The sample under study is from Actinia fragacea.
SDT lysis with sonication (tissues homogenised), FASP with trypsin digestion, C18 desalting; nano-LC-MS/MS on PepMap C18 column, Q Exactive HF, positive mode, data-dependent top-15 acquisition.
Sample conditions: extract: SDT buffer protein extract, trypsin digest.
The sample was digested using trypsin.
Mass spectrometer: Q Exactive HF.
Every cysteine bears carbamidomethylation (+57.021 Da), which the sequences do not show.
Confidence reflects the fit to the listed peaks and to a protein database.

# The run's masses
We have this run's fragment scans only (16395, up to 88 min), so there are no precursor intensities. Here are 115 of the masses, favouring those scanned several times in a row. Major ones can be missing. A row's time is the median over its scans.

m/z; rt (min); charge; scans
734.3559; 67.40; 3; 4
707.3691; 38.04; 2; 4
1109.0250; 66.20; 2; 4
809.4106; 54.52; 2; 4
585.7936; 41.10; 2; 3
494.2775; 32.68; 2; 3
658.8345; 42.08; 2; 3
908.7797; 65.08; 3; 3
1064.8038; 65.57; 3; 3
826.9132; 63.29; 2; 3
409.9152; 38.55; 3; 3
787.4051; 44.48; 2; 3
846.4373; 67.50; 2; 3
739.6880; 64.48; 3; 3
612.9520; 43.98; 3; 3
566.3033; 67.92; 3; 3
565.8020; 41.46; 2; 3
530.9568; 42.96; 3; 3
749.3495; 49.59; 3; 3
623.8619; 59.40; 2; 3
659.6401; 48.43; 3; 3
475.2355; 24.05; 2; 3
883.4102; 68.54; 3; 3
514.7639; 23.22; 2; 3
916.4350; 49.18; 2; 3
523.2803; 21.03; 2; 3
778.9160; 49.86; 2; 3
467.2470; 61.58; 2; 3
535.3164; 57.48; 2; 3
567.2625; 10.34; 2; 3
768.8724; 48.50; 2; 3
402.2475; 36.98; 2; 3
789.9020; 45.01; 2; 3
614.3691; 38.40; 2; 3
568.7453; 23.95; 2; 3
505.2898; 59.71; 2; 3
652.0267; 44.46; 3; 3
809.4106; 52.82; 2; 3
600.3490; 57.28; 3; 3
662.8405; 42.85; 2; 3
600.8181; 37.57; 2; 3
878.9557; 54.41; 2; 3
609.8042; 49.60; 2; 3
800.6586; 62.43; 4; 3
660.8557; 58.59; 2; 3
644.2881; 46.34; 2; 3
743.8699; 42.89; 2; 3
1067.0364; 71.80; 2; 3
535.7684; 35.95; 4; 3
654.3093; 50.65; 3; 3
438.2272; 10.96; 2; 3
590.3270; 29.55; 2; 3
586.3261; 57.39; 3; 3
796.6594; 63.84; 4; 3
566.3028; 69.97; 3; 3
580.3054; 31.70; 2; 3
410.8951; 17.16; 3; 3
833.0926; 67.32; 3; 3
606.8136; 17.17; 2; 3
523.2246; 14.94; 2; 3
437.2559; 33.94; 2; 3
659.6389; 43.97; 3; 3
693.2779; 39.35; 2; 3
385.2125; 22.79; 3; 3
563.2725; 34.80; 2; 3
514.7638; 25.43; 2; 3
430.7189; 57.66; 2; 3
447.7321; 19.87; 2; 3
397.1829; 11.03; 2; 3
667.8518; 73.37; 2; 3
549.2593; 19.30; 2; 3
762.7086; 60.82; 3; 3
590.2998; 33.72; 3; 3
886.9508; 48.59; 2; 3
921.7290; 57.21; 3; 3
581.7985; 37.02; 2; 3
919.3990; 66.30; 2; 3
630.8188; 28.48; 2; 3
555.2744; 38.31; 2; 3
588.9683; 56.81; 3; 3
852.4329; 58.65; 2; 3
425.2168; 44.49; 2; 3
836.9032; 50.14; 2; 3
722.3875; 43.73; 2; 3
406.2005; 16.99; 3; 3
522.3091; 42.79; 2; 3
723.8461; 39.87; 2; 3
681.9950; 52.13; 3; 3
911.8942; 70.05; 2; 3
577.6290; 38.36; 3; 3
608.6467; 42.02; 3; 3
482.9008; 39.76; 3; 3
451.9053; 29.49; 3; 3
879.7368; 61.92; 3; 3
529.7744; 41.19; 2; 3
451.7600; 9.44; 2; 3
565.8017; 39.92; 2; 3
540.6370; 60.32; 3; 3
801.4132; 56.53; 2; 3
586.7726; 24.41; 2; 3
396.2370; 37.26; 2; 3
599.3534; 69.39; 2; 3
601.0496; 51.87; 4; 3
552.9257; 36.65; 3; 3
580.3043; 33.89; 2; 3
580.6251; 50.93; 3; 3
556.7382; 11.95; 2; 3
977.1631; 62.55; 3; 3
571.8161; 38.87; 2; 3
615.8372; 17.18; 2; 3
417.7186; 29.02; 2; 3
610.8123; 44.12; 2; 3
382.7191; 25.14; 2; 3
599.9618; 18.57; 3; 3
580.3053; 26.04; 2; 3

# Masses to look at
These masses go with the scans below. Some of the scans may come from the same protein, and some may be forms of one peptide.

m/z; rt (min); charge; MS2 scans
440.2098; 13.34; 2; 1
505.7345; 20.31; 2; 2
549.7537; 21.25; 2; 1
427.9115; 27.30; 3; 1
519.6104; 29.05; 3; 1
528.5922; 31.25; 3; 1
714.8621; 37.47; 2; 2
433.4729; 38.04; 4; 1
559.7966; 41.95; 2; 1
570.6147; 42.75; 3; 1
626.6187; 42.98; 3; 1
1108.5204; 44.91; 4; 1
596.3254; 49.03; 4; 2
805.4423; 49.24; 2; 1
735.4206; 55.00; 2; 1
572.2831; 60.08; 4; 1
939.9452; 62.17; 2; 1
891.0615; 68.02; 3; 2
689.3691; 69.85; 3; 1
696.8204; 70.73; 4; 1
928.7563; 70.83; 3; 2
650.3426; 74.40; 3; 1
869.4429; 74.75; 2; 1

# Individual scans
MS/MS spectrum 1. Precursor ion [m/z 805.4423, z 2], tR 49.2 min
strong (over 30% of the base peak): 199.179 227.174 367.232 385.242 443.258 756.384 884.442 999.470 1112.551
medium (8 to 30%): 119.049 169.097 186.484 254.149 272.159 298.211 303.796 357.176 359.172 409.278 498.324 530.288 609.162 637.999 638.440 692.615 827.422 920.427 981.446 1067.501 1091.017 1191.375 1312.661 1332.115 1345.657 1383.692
Peptide call: LLASIIDGAPESPQAK, 99%
From: Failed axon connections homolog (LOC116292858, A0A6P8HM51, Actinia tenebrosa)
Annotation: 169.10 -> int AP; 199.18 -> a2+; 227.17 -> b2+; 254.15 -> int LAS-H2O; 272.16 -> int LAS; 298.21 -> b3+; 357.18 -> int IDGA; 367.23 -> b4-H2O+; 385.24 -> b4+; 443.26 -> y4+; 498.32 -> b5+; 530.29 -> y5+; 756.38 -> y7+; 827.42 -> y8+; 884.44 -> y9+; 999.47 -> y10+; 1112.55 -> y11+; 1312.66 -> y13+; 1383.69 -> y14+

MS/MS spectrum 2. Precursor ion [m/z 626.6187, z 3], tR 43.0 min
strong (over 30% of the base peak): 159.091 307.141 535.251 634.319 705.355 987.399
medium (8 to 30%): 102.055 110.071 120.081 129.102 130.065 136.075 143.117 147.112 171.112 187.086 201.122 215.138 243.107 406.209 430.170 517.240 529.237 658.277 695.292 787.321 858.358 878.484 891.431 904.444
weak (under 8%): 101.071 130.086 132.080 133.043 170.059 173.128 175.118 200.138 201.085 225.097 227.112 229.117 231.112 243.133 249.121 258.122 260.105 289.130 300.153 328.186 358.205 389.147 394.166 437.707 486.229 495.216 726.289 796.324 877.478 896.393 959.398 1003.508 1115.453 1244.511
Peptide call: YEHVEEAEWAVEVCK, 99%
From: Betaine--homocysteine S-methyltransferase 1-like (LOC116294619, A0A6P8HSE7, Actinia tenebrosa)
Annotation: 102.06 -> E immonium; 110.07 -> H immonium; 129.10 -> y1-H2O+; 130.09 -> y1-NH3+; 133.04 -> C(cam) immonium; 136.08 -> Y immonium; 143.12 -> int AV-CO; 147.11 -> y1+; 159.09 -> W immonium; 171.11 -> int AV; 201.09 -> int EA; 201.12 -> int VE-CO; 229.12 -> int VE; 258.12 -> int WA; 260.11 -> int VC; 289.13 -> y2-H2O+; 300.15 -> int AVE; 307.14 -> y2+; 328.19 -> int VEV; 389.15 -> int EVC; 394.17 -> b6++; 406.21 -> y3+; 430.17 -> b3+; 437.71 -> y7-NH3++; 486.23 -> int EWAV; 495.22 -> int EHVE; 517.24 -> y4-H2O+; 529.24 -> b4+; 535.25 -> y4+; 634.32 -> y5+; 658.28 -> b5+; 705.36 -> y6+; 787.32 -> b6+; 858.36 -> b7+; 891.43 -> y7+; 959.40 -> a8+; 987.40 -> b8+; 1244.51 -> b10+

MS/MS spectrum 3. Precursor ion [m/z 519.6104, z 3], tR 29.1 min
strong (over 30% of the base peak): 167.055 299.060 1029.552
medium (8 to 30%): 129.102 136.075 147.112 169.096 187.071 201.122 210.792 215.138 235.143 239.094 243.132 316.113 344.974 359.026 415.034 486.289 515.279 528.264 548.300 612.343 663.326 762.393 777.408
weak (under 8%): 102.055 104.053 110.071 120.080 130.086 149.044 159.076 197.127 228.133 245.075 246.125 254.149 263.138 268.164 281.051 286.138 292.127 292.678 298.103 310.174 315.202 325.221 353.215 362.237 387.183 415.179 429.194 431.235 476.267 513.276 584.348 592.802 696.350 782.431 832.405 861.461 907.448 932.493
Peptide call: IEDAVPAVVDGESKK, 99%
From: Failed axon connections homolog (LOC116292858, A0A6P8HM51, Actinia tenebrosa)
Annotation: 102.06 -> E immonium; 129.10 -> y1-H2O+; 130.09 -> y1-NH3+; 147.11 -> y1+; 215.14 -> a2+; 243.13 -> b2+; 268.16 -> int AVP; 286.14 -> int DAV; 298.10 -> int EDA-H2O; 316.11 -> int EDA; 362.24 -> y3+; 415.18 -> int EDAV; 429.19 -> b4+; 431.24 -> y8++; 515.28 -> y10++; 528.26 -> b5+; 548.30 -> y5+; 663.33 -> y6+; 696.35 -> b7+; 762.39 -> y7+; 777.41 -> b8-H2O+; 861.46 -> y8+; 932.49 -> y9+; 1029.55 -> y10+

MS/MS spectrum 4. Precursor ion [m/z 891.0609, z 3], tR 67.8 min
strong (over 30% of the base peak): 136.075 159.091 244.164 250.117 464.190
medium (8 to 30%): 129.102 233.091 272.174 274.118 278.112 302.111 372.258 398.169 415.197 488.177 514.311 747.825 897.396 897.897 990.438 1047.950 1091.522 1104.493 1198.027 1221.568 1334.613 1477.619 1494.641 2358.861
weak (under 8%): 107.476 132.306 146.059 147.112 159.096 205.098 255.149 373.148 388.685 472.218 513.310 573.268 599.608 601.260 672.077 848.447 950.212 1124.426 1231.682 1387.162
Peptide call: NYWLDWGEICNEENAEEFKPK, 99%
From: Failed axon connections homolog (LOC116292858, A0A6P8HM51, Actinia tenebrosa)
Annotation: 129.10 -> y1-H2O+; 136.08 -> Y immonium; 147.11 -> y1+; 159.09 -> W immonium; 244.16 -> y2+; 250.12 -> a2+; 274.12 -> int IC; 278.11 -> b2+; 302.11 -> int DW; 372.26 -> y3+; 373.15 -> int WGE; 415.20 -> int WLD; 464.19 -> b3+; 472.22 -> int LDWG; 488.18 -> int DWGE; 747.83 -> y12++; 848.45 -> y7+; 897.40 -> y15++; 897.90 -> y15++ M+1; 990.44 -> y16++; 1047.95 -> y17++; 1091.52 -> y9+; 1104.49 -> y18++; 1334.61 -> y11+; 1477.62 -> y12-NH3+; 1494.64 -> y12+

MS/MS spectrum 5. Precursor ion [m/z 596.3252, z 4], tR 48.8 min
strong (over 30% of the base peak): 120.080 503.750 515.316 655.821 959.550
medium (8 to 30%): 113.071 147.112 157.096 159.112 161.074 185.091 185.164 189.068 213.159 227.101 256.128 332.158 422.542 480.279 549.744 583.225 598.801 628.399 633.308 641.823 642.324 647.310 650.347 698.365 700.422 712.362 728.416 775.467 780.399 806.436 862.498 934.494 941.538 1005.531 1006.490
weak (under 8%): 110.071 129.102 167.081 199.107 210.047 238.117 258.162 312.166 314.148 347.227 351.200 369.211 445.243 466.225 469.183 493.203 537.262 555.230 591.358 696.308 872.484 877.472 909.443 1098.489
Peptide call: VILHQHPPCNNIPSFLPASLK, 99%
From: Failed axon connections homolog (LOC116292858, A0A6P8HM51, Actinia tenebrosa)
Annotation: 110.07 -> H immonium; 120.08 -> F immonium; 129.10 -> y1-H2O+; 147.11 -> y1+; 157.10 -> int PS-CO; 167.08 -> int PS-H2O; 185.09 -> int PS; 185.16 -> a2+; 213.16 -> b2+; 238.12 -> int PAS-H2O; 256.13 -> int PAS; 258.16 -> y5++; 314.15 -> int PSF-H2O; 332.16 -> int PSF; 347.23 -> y3+; 369.21 -> int LPAS; 445.24 -> int IPSF; 469.18 -> int PPCN; 480.28 -> y9++; 515.32 -> y5+; 583.23 -> int PPCNN; 591.36 -> b5+; 598.80 -> b10++; 628.40 -> y6+; 647.31 -> b11-NH3++; 655.82 -> b11++; 696.31 -> int PPCNNI; 700.42 -> a6+; 712.36 -> b12++; 728.42 -> b6+; 775.47 -> y7+; 862.50 -> y8+; 941.54 -> y9-H2O+; 959.55 -> y9+

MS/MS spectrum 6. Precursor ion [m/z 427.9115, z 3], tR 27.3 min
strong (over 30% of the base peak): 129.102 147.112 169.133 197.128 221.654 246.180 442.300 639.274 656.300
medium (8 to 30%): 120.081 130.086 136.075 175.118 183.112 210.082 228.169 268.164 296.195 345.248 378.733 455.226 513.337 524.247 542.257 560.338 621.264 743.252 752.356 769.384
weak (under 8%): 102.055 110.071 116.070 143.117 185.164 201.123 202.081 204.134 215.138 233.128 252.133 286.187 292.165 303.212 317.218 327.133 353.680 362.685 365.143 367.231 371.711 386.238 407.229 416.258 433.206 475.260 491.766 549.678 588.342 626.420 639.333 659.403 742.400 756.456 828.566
Peptide call: KYYSNLAPVVK, 99%
From: Failed axon connections homolog (LOC116292858, A0A6P8HM51, Actinia tenebrosa)
Annotation: 129.10 -> y1-H2O+; 130.09 -> y1-NH3+; 136.08 -> Y immonium; 147.11 -> y1+; 169.13 -> int PV-CO; 197.13 -> int PV; 202.08 -> int SN; 221.65 -> y4++; 228.17 -> y2-H2O+; 246.18 -> y2+; 268.16 -> int APV; 292.17 -> b2+; 296.20 -> int PVV; 327.13 -> int YY; 345.25 -> y3+; 365.14 -> int YSN; 367.23 -> int APVV; 442.30 -> y4+; 455.23 -> b3+; 513.34 -> y5+; 524.25 -> b4-H2O+; 542.26 -> b4+; 626.42 -> y6+; 639.27 -> b5-NH3+; 656.30 -> b5+; 752.36 -> b6-NH3+; 769.38 -> b6+

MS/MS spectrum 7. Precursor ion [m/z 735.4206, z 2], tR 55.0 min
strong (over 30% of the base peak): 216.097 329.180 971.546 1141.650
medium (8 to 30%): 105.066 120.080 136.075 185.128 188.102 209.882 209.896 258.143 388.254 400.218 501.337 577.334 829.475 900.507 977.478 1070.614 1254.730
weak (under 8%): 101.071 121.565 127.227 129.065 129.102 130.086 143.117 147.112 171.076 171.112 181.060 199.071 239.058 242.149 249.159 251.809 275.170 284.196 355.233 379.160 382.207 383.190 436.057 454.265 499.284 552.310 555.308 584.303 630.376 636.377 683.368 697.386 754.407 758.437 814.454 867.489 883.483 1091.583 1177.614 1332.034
Peptide call: SQIAVAAAQELLQK, 99%
From: Mitochondrial import inner membrane translocase subunit (LOC116303944, A0A6P8IT84, Actinia tenebrosa)
Annotation: 101.07 -> Q immonium; 129.10 -> y1-H2O+; 130.09 -> y1-NH3+; 143.12 -> int AV-CO; 147.11 -> y1+; 171.11 -> int AV; 185.13 -> int IA; 188.10 -> a2+; 199.07 -> b2-NH3+; 216.10 -> b2+; 242.15 -> int QI; 258.14 -> y2-NH3+; 275.17 -> y2+; 284.20 -> int IAV; 329.18 -> b3+; 355.23 -> int LLQ; 382.21 -> b4-H2O+; 383.19 -> b4-NH3+; 388.25 -> y3+; 400.22 -> b4+; 499.28 -> b5+; 501.34 -> y4+; 552.31 -> b6-H2O+; 630.38 -> y5+; 758.44 -> y6+; 829.48 -> y7+; 883.48 -> y8-NH3+; 900.51 -> y8+; 971.55 -> y9+; 1070.61 -> y10+; 1141.65 -> y11+; 1254.73 -> y12+

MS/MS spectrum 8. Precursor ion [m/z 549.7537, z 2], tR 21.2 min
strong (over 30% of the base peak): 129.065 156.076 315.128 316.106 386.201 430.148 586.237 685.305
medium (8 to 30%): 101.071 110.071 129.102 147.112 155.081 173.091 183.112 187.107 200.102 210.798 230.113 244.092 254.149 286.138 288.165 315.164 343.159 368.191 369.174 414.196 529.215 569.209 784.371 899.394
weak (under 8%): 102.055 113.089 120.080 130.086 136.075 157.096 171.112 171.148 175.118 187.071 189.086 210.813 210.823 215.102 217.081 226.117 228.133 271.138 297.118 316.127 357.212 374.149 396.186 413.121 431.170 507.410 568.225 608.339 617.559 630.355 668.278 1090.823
Peptide call: AGADVVGVNCH, 99%
From: Betaine--homocysteine S-methyltransferase 1-like (LOC116294619, A0A6P8HSE7, Actinia tenebrosa)
Annotation: 101.07 -> a2+; 110.07 -> H immonium; 129.07 -> b2+; 129.10 -> int VG-CO; 156.08 -> y1+; 157.10 -> int VG; 187.07 -> int AD; 187.11 -> int DV-CO; 200.10 -> b3+; 215.10 -> int DV; 244.09 -> int GAD; 271.14 -> int GVN; 286.14 -> int ADV; 297.12 -> b4-H2O+; 315.13 -> b4+; 316.11 -> y2+; 343.16 -> y6++; 374.15 -> int VNC; 386.20 -> a5+; 396.19 -> b5-H2O+; 413.12 -> y3-NH3+; 414.20 -> b5+; 430.15 -> y3+; 431.17 -> int GVNC; 529.22 -> y4+; 569.21 -> y5-NH3+; 586.24 -> y5+; 668.28 -> y6-NH3+; 685.31 -> y6+; 784.37 -> y7+; 899.39 -> y8+

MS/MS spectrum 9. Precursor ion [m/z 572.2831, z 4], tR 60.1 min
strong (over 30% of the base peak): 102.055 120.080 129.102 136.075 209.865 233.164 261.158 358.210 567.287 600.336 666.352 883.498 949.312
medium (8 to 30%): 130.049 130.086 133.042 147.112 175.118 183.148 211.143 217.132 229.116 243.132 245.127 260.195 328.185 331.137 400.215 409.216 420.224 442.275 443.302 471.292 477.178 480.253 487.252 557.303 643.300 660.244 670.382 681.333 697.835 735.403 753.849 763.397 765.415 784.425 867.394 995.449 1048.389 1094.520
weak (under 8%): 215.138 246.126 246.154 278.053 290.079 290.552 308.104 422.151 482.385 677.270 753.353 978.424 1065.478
Peptide call: LPFIEYEGDKVQDANFCIK, 99%
From: Failed axon connections homolog (LOC116292858, A0A6P8HM51, Actinia tenebrosa)
Annotation: 102.06 -> E immonium; 120.08 -> F immonium; 129.10 -> y1-H2O+; 130.09 -> y1-NH3+; 133.04 -> C(cam) immonium; 136.08 -> Y immonium; 147.11 -> y1+; 183.15 -> a2+; 211.14 -> b2+; 215.14 -> int IE-CO; 217.13 -> int PF-CO; 233.16 -> int FI-CO; 243.13 -> int IE; 245.13 -> int PF; 260.20 -> y2+; 261.16 -> int FI; 308.10 -> int FC; 358.21 -> b3+; 400.22 -> int GDKV; 420.22 -> y3+; 422.15 -> int EYE; 471.29 -> b4+; 487.25 -> int PFIE; 567.29 -> y4+; 600.34 -> b5+; 681.33 -> y5+; 697.84 -> y12++; 735.40 -> a6+; 753.35 -> y13-H2O++; 753.85 -> y13-NH3++; 763.40 -> b6+; 867.39 -> y7+; 978.42 -> y8-NH3+; 995.45 -> y8+; 1094.52 -> y9+

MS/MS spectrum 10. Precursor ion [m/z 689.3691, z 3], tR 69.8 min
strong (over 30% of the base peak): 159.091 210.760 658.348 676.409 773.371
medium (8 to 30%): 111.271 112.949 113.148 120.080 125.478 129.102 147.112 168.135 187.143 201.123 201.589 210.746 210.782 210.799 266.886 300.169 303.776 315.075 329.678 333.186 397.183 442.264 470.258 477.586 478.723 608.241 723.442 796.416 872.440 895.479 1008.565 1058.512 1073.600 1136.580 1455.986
Peptide call: NIKPEDVVIWVDPLDGTR, 90%
From: 3'(2'),5'-bisphosphate nucleotidase 1 (LOC116294407, A0A6P8HZ38, Actinia tenebrosa)
Annotation: 159.09 -> W immonium; 300.17 -> int IW; 329.68 -> y6++; 333.19 -> y3+; 658.35 -> y6+; 773.37 -> y7+; 796.42 -> b7+; 872.44 -> y8+; 895.48 -> b8+; 1008.57 -> b9+; 1058.51 -> y9+

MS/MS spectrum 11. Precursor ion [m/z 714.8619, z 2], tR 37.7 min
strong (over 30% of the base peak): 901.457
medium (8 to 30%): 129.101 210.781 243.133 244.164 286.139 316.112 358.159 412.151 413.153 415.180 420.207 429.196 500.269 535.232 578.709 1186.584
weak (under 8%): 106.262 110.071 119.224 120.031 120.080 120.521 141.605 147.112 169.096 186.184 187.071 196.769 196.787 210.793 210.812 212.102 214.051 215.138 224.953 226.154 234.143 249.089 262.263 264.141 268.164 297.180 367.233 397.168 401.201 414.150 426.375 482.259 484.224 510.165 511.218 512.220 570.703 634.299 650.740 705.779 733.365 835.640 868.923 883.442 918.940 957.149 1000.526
Relative to scan 3, the neutral mass is about 128.10 Da lighter. Recurring here: scan 3's b2+, b4+ and y1+. Moved by the same mass: that scan's y3+ to 234.14 (y2+ here), y5+ to 420.21 (y4+ here), y6+ to 535.23 (y5+ here), y7+ to 634.30 (y6+ here), y8+ to 733.37 (y7+ here).
Peptide call: IEDAVPAVVDGESK, 99%
From: Failed axon connections homolog (LOC116292858, A0A6P8HM51, Actinia tenebrosa)
Annotation: 129.10 -> y1-H2O+; 147.11 -> y1+; 169.10 -> int PA; 187.07 -> int DA; 215.14 -> a2+; 234.14 -> y2+; 243.13 -> b2+; 268.16 -> int AVP; 286.14 -> int DAV; 316.11 -> int EDA; 358.16 -> b3+; 367.23 -> int VPAV; 401.20 -> a4+; 415.18 -> int EDAV; 420.21 -> y4+; 429.20 -> b4+; 482.26 -> int PAVVD; 535.23 -> y5+; 634.30 -> y6+; 733.37 -> y7+; 883.44 -> y9-H2O+; 901.46 -> y9+; 1000.53 -> y10+; 1186.58 -> y12+

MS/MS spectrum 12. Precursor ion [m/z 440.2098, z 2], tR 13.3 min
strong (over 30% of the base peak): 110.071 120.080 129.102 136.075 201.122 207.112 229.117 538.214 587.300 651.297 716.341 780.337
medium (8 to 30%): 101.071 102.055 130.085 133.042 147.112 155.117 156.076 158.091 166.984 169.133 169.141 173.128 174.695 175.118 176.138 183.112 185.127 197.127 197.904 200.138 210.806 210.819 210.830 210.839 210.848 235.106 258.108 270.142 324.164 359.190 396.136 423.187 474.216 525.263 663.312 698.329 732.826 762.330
Peptide call: VEIDM(ox)EK, 99%
From: Copper transport protein ATOX1 (LOC116308773, A0A6P8J5W7, Actinia tenebrosa)
Annotation: 102.06 -> E immonium; 129.10 -> y1-H2O+; 130.09 -> y1-NH3+; 147.11 -> y1+; 201.12 -> a2+; 229.12 -> b2+; 359.19 -> y3-CH4SO+; 423.19 -> y3+; 474.22 -> y4-CH4SO+; 538.21 -> y4+; 587.30 -> y5-CH4SO+; 651.30 -> y5+; 716.34 -> y6-CH4SO+; 762.33 -> y6-H2O+; 780.34 -> y6+

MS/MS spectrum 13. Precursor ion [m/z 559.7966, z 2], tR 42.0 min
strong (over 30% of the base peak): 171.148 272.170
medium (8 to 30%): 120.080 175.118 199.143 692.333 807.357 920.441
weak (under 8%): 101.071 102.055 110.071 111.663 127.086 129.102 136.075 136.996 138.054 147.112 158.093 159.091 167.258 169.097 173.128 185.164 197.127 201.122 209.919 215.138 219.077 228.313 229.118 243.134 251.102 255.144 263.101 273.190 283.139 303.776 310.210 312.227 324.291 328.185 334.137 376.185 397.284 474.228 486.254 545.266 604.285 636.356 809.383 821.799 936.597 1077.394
Peptide call: no reliable match

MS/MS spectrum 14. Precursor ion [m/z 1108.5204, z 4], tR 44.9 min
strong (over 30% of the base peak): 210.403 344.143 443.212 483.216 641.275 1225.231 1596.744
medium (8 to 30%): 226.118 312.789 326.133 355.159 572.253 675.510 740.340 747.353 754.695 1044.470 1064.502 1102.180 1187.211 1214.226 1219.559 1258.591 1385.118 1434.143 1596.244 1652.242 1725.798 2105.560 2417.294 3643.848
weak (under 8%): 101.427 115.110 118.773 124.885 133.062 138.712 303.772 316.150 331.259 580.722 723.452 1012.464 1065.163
Peptide call: (ac)-ATEVESVPQEQPQVVVEESKGDENHVEENKPAEEAEAAEK, 60%
From: Failed axon connections homolog (LOC116292858, A0A6P8HM51, Actinia tenebrosa), if the peptide is right
Annotation: 226.12 -> int PQ; 316.15 -> a3+; 326.13 -> b3-H2O+; 344.14 -> b3+; 355.16 -> int PQE; 443.21 -> b4+; 483.22 -> int PQEQ; 572.25 -> b5+; 641.28 -> b6-H2O+; 740.34 -> b7-H2O+; 747.35 -> y7+; 1012.46 -> y18++; 1044.47 -> y10+; 1064.50 -> y29+++; 1225.23 -> y33+++; 1434.14 -> y26++; 1596.24 -> y29++; 1596.74 -> y29++ M+1

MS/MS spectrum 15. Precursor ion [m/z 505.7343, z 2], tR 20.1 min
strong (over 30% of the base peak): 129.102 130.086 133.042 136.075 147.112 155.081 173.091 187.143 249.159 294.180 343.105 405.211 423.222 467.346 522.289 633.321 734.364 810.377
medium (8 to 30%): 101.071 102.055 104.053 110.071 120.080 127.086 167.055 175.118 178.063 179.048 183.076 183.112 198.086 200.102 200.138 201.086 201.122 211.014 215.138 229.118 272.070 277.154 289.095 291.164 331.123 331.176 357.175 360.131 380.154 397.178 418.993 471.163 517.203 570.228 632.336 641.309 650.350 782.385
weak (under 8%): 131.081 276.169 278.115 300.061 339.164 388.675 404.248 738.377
Peptide call: EACQVEFK, 99%
From: Betaine--homocysteine S-methyltransferase 1-like (LOC116294619, A0A6P8HSE7, Actinia tenebrosa)
Annotation: 101.07 -> Q immonium; 102.06 -> a1+; 120.08 -> F immonium; 129.10 -> y1-H2O+; 130.09 -> y1-NH3+; 133.04 -> C(cam) immonium; 147.11 -> y1+; 173.09 -> a2+; 183.08 -> b2-H2O+; 201.09 -> b2+; 201.12 -> int VE-CO; 229.12 -> int VE; 276.17 -> y2-H2O+; 277.15 -> y2-NH3+; 289.10 -> int CQ; 294.18 -> y2+; 339.16 -> int QVE-H2O; 343.11 -> b3-H2O+; 357.18 -> int QVE; 360.13 -> int ACQ; 397.18 -> y6-NH3++; 405.21 -> y3-H2O+; 423.22 -> y3+; 471.16 -> b4-H2O+; 517.20 -> int CQVE; 522.29 -> y4+; 570.23 -> b5-H2O+; 632.34 -> y5-H2O+; 633.32 -> y5-NH3+; 650.35 -> y5+; 810.38 -> y6+

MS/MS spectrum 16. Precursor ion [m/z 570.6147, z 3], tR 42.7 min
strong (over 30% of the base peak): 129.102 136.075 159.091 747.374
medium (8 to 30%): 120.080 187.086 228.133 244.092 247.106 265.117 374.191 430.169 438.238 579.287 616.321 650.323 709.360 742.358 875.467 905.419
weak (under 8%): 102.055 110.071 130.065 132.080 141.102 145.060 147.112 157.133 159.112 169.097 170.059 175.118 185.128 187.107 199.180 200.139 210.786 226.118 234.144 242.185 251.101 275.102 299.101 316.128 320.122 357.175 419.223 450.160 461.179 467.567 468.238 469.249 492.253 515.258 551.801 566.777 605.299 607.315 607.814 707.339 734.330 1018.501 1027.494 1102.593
Peptide call: EYWENLKPASGRPY, 99%
From: Betaine--homocysteine S-methyltransferase 1-like (LOC116294619, A0A6P8HSE7, Actinia tenebrosa)
Annotation: 102.06 -> a1+; 136.08 -> Y immonium; 141.10 -> int PA-CO; 145.06 -> int SG; 159.09 -> W immonium; 169.10 -> int PA; 200.14 -> int NL-CO; 228.13 -> int NL; 242.19 -> int LK; 244.09 -> int EN; 265.12 -> a2+; 275.10 -> b2-H2O+; 316.13 -> int WE; 357.18 -> int ENL; 374.19 -> y7++; 430.17 -> int WEN; 438.24 -> y8++; 461.18 -> b3-H2O+; 469.25 -> int PASGR; 492.25 -> y4+; 551.80 -> y10++; 579.29 -> y5+; 607.32 -> y11-H2O++; 607.81 -> y11-NH3++; 616.32 -> y11++; 650.32 -> y6+; 707.34 -> b12-H2O++; 709.36 -> y12++; 747.37 -> y7+; 875.47 -> y8+; 1102.59 -> y10+

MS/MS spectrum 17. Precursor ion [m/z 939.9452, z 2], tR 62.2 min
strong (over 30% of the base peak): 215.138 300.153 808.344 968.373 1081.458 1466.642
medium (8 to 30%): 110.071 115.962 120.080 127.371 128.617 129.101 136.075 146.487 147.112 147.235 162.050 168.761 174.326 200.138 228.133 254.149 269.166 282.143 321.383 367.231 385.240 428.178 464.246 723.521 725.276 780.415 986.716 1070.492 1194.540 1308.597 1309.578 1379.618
Peptide call: ELGLSANLLCGSCDELK, 90%
From: Selenoprotein F (LOC116294545, A0A6P8HZC9, Actinia tenebrosa)
Annotation: 129.10 -> y1-H2O+; 147.11 -> y1+; 200.14 -> int NL-CO; 215.14 -> a2+; 228.13 -> int NL; 282.14 -> b3-H2O+; 300.15 -> b3+; 780.42 -> b8-H2O+; 808.34 -> y7+; 968.37 -> y8+; 1081.46 -> y9+; 1194.54 -> y10+; 1379.62 -> y12+; 1466.64 -> y13+

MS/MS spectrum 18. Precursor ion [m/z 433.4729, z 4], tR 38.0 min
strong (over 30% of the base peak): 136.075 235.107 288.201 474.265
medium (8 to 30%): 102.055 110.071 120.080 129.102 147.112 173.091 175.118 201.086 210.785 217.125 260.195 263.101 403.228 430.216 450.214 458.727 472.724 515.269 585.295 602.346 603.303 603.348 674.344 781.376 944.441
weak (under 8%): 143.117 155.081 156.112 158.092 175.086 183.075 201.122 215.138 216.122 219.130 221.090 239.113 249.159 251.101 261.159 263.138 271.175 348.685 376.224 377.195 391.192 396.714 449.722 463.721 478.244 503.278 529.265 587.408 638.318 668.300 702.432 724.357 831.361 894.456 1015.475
Peptide call: HTKDEIYGIAEADLR, 98%
From: Failed axon connections homolog (LOC116292858, A0A6P8HM51, Actinia tenebrosa)
Annotation: 102.06 -> E immonium; 110.07 -> H immonium; 136.08 -> Y immonium; 158.09 -> y1-NH3+; 173.09 -> int AE-CO; 175.12 -> y1+; 183.08 -> int AE-H2O; 201.09 -> int AE; 221.09 -> int YG; 239.11 -> b2+; 271.18 -> y2-NH3+; 288.20 -> y2+; 403.23 -> y3+; 463.72 -> b8-H2O++; 472.72 -> b8++; 474.27 -> y4+; 529.27 -> b9++; 585.30 -> y5-H2O+; 603.30 -> y5+; 674.34 -> y6+; 724.36 -> b6+; 944.44 -> b8+

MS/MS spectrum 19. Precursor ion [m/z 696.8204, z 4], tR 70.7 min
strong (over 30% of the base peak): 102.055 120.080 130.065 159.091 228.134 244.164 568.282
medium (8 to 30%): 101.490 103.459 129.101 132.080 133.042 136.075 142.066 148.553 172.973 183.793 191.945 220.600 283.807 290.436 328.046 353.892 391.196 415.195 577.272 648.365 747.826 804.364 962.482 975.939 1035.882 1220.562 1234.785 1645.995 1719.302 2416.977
Compared with scan 4, the neutral mass is about 113.09 Da heavier. The peaks in common include that scan's y2+ and y12++. Moved by the same mass: scan 4's b2+ to 391.20 (b3+ here), b3+ to 577.27 (b4+ here).
Peptide call: LNYWLDWGEICNEENAEEFKPK, 90%
From: Failed axon connections homolog (LOC116292858, A0A6P8HM51, Actinia tenebrosa)
Annotation: 102.06 -> E immonium; 120.08 -> F immonium; 129.10 -> y1-H2O+; 133.04 -> C(cam) immonium; 136.08 -> Y immonium; 159.09 -> W immonium; 228.13 -> b2+; 244.16 -> y2+; 391.20 -> b3+; 415.20 -> int WLD; 577.27 -> b4+; 648.37 -> y5+; 747.83 -> y12++; 804.36 -> y13++; 962.48 -> y8+; 1220.56 -> y10+

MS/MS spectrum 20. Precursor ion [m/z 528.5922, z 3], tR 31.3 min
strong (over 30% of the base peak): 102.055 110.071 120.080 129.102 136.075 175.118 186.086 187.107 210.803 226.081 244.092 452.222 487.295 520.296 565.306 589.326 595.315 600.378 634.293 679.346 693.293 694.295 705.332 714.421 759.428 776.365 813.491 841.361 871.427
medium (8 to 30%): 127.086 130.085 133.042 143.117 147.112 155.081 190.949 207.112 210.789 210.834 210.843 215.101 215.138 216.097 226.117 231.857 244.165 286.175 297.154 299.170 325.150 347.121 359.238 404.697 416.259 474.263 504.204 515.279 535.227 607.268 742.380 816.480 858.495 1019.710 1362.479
Peptide call: HGVSAINEAACDIAR, 99%
From: Betaine--homocysteine S-methyltransferase 1-like (LOC116294619, A0A6P8HSE7, Actinia tenebrosa)
Annotation: 102.06 -> E immonium; 110.07 -> H immonium; 133.04 -> C(cam) immonium; 175.12 -> y1+; 299.17 -> int AIN; 359.24 -> y3+; 404.70 -> b8++; 452.22 -> b5+; 474.26 -> y4+; 565.31 -> b6+; 634.29 -> y5+; 679.35 -> b7+; 705.33 -> y6+; 776.37 -> y7+

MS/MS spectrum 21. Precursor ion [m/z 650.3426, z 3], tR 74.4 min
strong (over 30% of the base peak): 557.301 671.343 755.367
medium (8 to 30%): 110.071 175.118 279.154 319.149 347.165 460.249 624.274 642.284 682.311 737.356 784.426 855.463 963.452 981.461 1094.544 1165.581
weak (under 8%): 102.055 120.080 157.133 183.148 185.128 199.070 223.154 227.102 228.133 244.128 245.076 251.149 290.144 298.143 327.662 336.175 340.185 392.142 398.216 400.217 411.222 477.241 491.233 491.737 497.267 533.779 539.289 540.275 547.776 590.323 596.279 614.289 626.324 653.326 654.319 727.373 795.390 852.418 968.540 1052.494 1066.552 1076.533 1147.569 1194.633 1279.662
Peptide call: EDFLHIPELAINPLGDR, 99%
From: Calcineurin B homologous protein 1-like (LOC116302705, A0A6P8IMA2, Actinia tenebrosa)
Annotation: 102.06 -> a1+; 110.07 -> H immonium; 120.08 -> F immonium; 157.13 -> int LA-CO; 175.12 -> y1+; 185.13 -> int LA; 223.15 -> int LH-CO; 227.10 -> int PE; 228.13 -> int IN; 245.08 -> b2+; 251.15 -> int LH; 279.15 -> y5++; 290.14 -> y2+; 327.66 -> y6-NH3++; 336.18 -> y6++; 340.19 -> int IPE; 347.17 -> y3+; 392.14 -> b3+; 398.22 -> int FLH; 411.22 -> int PELA; 460.25 -> y4+; 477.24 -> int HIPE; 491.23 -> b8++; 491.74 -> b8++ M+1; 539.29 -> y5-H2O+; 540.28 -> y5-NH3+; 547.78 -> b9++; 557.30 -> y5+; 614.29 -> a5+; 624.27 -> b5-H2O+; 642.28 -> b5+; 653.33 -> y6-H2O+; 654.32 -> y6-NH3+; 671.34 -> y6+; 727.37 -> a6+; 737.36 -> b6-H2O+; 755.37 -> b6+; 784.43 -> y7+; 852.42 -> b7+; 855.46 -> y8+; 963.45 -> b8-H2O+; 968.54 -> y9+; 981.46 -> b8+; 1066.55 -> a9+; 1076.53 -> b9-H2O+; 1094.54 -> b9+; 1147.57 -> b10-H2O+; 1165.58 -> b10+; 1194.63 -> y11+

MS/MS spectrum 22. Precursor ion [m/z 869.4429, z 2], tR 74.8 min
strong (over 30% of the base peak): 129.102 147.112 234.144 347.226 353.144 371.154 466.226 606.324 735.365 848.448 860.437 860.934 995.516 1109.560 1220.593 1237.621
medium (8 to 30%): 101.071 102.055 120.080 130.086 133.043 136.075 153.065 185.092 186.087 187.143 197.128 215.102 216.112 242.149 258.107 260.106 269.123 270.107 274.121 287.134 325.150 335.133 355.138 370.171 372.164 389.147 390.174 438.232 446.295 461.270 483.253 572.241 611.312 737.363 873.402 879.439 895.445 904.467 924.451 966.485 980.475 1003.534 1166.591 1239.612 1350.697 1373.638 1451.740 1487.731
Peptide call: QGTTLQNFLECVISK, 99%
From: Dystrobrevin beta-like (LOC116290881, A0A6P8HMI6, Actinia tenebrosa)
Annotation: 101.07 -> a1+; 102.06 -> E immonium; 120.08 -> F immonium; 129.10 -> y1-H2O+; 130.09 -> y1-NH3+; 133.04 -> C(cam) immonium; 147.11 -> y1+; 186.09 -> b2+; 234.14 -> y2+; 242.15 -> int LQ; 260.11 -> int CV; 269.12 -> b3-H2O+; 270.11 -> b3-NH3+; 287.13 -> b3+; 347.23 -> y3+; 370.17 -> b4-H2O+; 371.15 -> b4-NH3+; 389.15 -> int ECV; 390.17 -> int QNF; 446.30 -> y4+; 483.25 -> b5-H2O+; 606.32 -> y5+; 611.31 -> b6-H2O+; 735.37 -> y6+; 848.45 -> y7+; 860.44 -> parent-H2O++; 860.93 -> parent-NH3++; 873.40 -> b8-NH3+; 995.52 -> y8+; 1109.56 -> y9+; 1220.59 -> y10-NH3+; 1237.62 -> y10+; 1350.70 -> y11+; 1373.64 -> b12-H2O+; 1451.74 -> y12+

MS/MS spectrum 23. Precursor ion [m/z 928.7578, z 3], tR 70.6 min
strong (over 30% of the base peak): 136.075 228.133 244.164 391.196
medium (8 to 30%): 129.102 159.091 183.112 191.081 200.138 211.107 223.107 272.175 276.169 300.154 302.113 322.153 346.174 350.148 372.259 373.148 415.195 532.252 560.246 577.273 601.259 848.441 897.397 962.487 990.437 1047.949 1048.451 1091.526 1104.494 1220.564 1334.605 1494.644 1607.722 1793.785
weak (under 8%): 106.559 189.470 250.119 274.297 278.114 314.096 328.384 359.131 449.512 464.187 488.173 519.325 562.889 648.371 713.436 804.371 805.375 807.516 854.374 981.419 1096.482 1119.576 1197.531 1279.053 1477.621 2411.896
Same neutral mass as scan 19, at another charge and at about the same time. Shared peaks include that scan's b2+, b3+, b4+, y2+, y5+, y8+, y10+ and y13++.
Peptide call: LNYWLDWGEICNEENAEEFKPK, 99%
From: Failed axon connections homolog (LOC116292858, A0A6P8HM51, Actinia tenebrosa)
Annotation: 129.10 -> y1-H2O+; 136.08 -> Y immonium; 159.09 -> W immonium; 200.14 -> a2+; 211.11 -> b2-NH3+; 228.13 -> b2+; 244.16 -> y2+; 250.12 -> int NY-CO; 276.17 -> int FK; 278.11 -> int NY; 300.15 -> int GEI; 302.11 -> int DW; 322.15 -> int YW-CO; 350.15 -> int YW; 359.13 -> int DWG; 372.26 -> y3+; 373.15 -> int WGE; 391.20 -> b3+; 415.20 -> int WLD; 464.19 -> int NYW; 488.17 -> int DWGE; 519.33 -> y4+; 560.25 -> b4-NH3+; 577.27 -> b4+; 648.37 -> y5+; 804.37 -> y13++; 805.38 -> b6+; 848.44 -> y7+; 897.40 -> y15++; 962.49 -> y8+; 981.42 -> y16-H2O++; 990.44 -> y16++; 1047.95 -> y17++; 1048.45 -> y17++ M+1; 1091.53 -> y9+; 1104.49 -> y18++; 1197.53 -> y19++; 1220.56 -> y10+; 1279.05 -> y20++; 1334.61 -> y11+; 1477.62 -> y12-NH3+; 1494.64 -> y12+; 1607.72 -> y13+; 1793.79 -> y15+

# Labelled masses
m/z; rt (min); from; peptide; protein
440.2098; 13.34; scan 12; VEIDM(ox)EK; Copper transport protein ATOX1 (A0A6P8J5W7)
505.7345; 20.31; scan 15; EACQVEFK; Betaine--homocysteine S-methyltransferase 1-like (A0A6P8HSE7)
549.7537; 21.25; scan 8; AGADVVGVNCH; Betaine--homocysteine S-methyltransferase 1-like (A0A6P8HSE7)
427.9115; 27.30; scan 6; KYYSNLAPVVK; Failed axon connections homolog (A0A6P8HM51)
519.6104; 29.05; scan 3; IEDAVPAVVDGESKK; Failed axon connections homolog (A0A6P8HM51)
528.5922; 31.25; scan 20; HGVSAINEAACDIAR; Betaine--homocysteine S-methyltransferase 1-like (A0A6P8HSE7)
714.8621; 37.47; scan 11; IEDAVPAVVDGESK; Failed axon connections homolog (A0A6P8HM51)
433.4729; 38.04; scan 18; HTKDEIYGIAEADLR; Failed axon connections homolog (A0A6P8HM51)
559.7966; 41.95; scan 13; no label; -
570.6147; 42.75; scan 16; EYWENLKPASGRPY; Betaine--homocysteine S-methyltransferase 1-like (A0A6P8HSE7)
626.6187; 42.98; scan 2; YEHVEEAEWAVEVCK; Betaine--homocysteine S-methyltransferase 1-like (A0A6P8HSE7)
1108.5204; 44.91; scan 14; (ac)-ATEVESVPQEQPQVVVEESKGDENHVEENKPAEEAEAAEK (uncertain); Failed axon connections homolog (A0A6P8HM51), if the peptide is right
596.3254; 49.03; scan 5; VILHQHPPCNNIPSFLPASLK; Failed axon connections homolog (A0A6P8HM51)
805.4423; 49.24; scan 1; LLASIIDGAPESPQAK; Failed axon connections homolog (A0A6P8HM51)
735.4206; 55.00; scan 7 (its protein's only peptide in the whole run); SQIAVAAAQELLQK; Mitochondrial import inner membrane translocase subunit (A0A6P8IT84) (rests on one peptide)
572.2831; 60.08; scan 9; LPFIEYEGDKVQDANFCIK; Failed axon connections homolog (A0A6P8HM51)
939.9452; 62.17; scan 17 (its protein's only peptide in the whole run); ELGLSANLLCGSCDELK; Selenoprotein F (A0A6P8HZC9) (rests on one peptide)
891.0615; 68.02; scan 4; NYWLDWGEICNEENAEEFKPK; Failed axon connections homolog (A0A6P8HM51)
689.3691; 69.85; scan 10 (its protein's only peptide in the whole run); NIKPEDVVIWVDPLDGTR; 3'(2'),5'-bisphosphate nucleotidase 1 (A0A6P8HZ38) (rests on one peptide)
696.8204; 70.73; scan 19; LNYWLDWGEICNEENAEEFKPK; Failed axon connections homolog (A0A6P8HM51)
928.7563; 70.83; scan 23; LNYWLDWGEICNEENAEEFKPK; Failed axon connections homolog (A0A6P8HM51)
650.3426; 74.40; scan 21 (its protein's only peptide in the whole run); EDFLHIPELAINPLGDR; Calcineurin B homologous protein 1-like (A0A6P8IMA2) (rests on one peptide)
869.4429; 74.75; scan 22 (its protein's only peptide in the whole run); QGTTLQNFLECVISK; Dystrobrevin beta-like (A0A6P8HMI6) (rests on one peptide)

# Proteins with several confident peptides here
- Scans 1, 3, 4, 5, 6, 9, 11, 18, 19 and 23: 9 peptides of Failed axon connections homolog (LOC116292858, A0A6P8HM51, Actinia tenebrosa). These scans cover residues 42-56, 66-86, 113-131, 182-192, 215-229, 256-271 and 289-310 of its 402 residues. Scan 14 may belong here too.
- Scans 2, 8, 15, 16 and 20: 5 peptides of Betaine--homocysteine S-methyltransferase 1-like (LOC116294619, A0A6P8HSE7, Actinia tenebrosa). These scans cover residues 88-102, 129-136, 155-169, 202-212 and 344-357 of its 404 residues.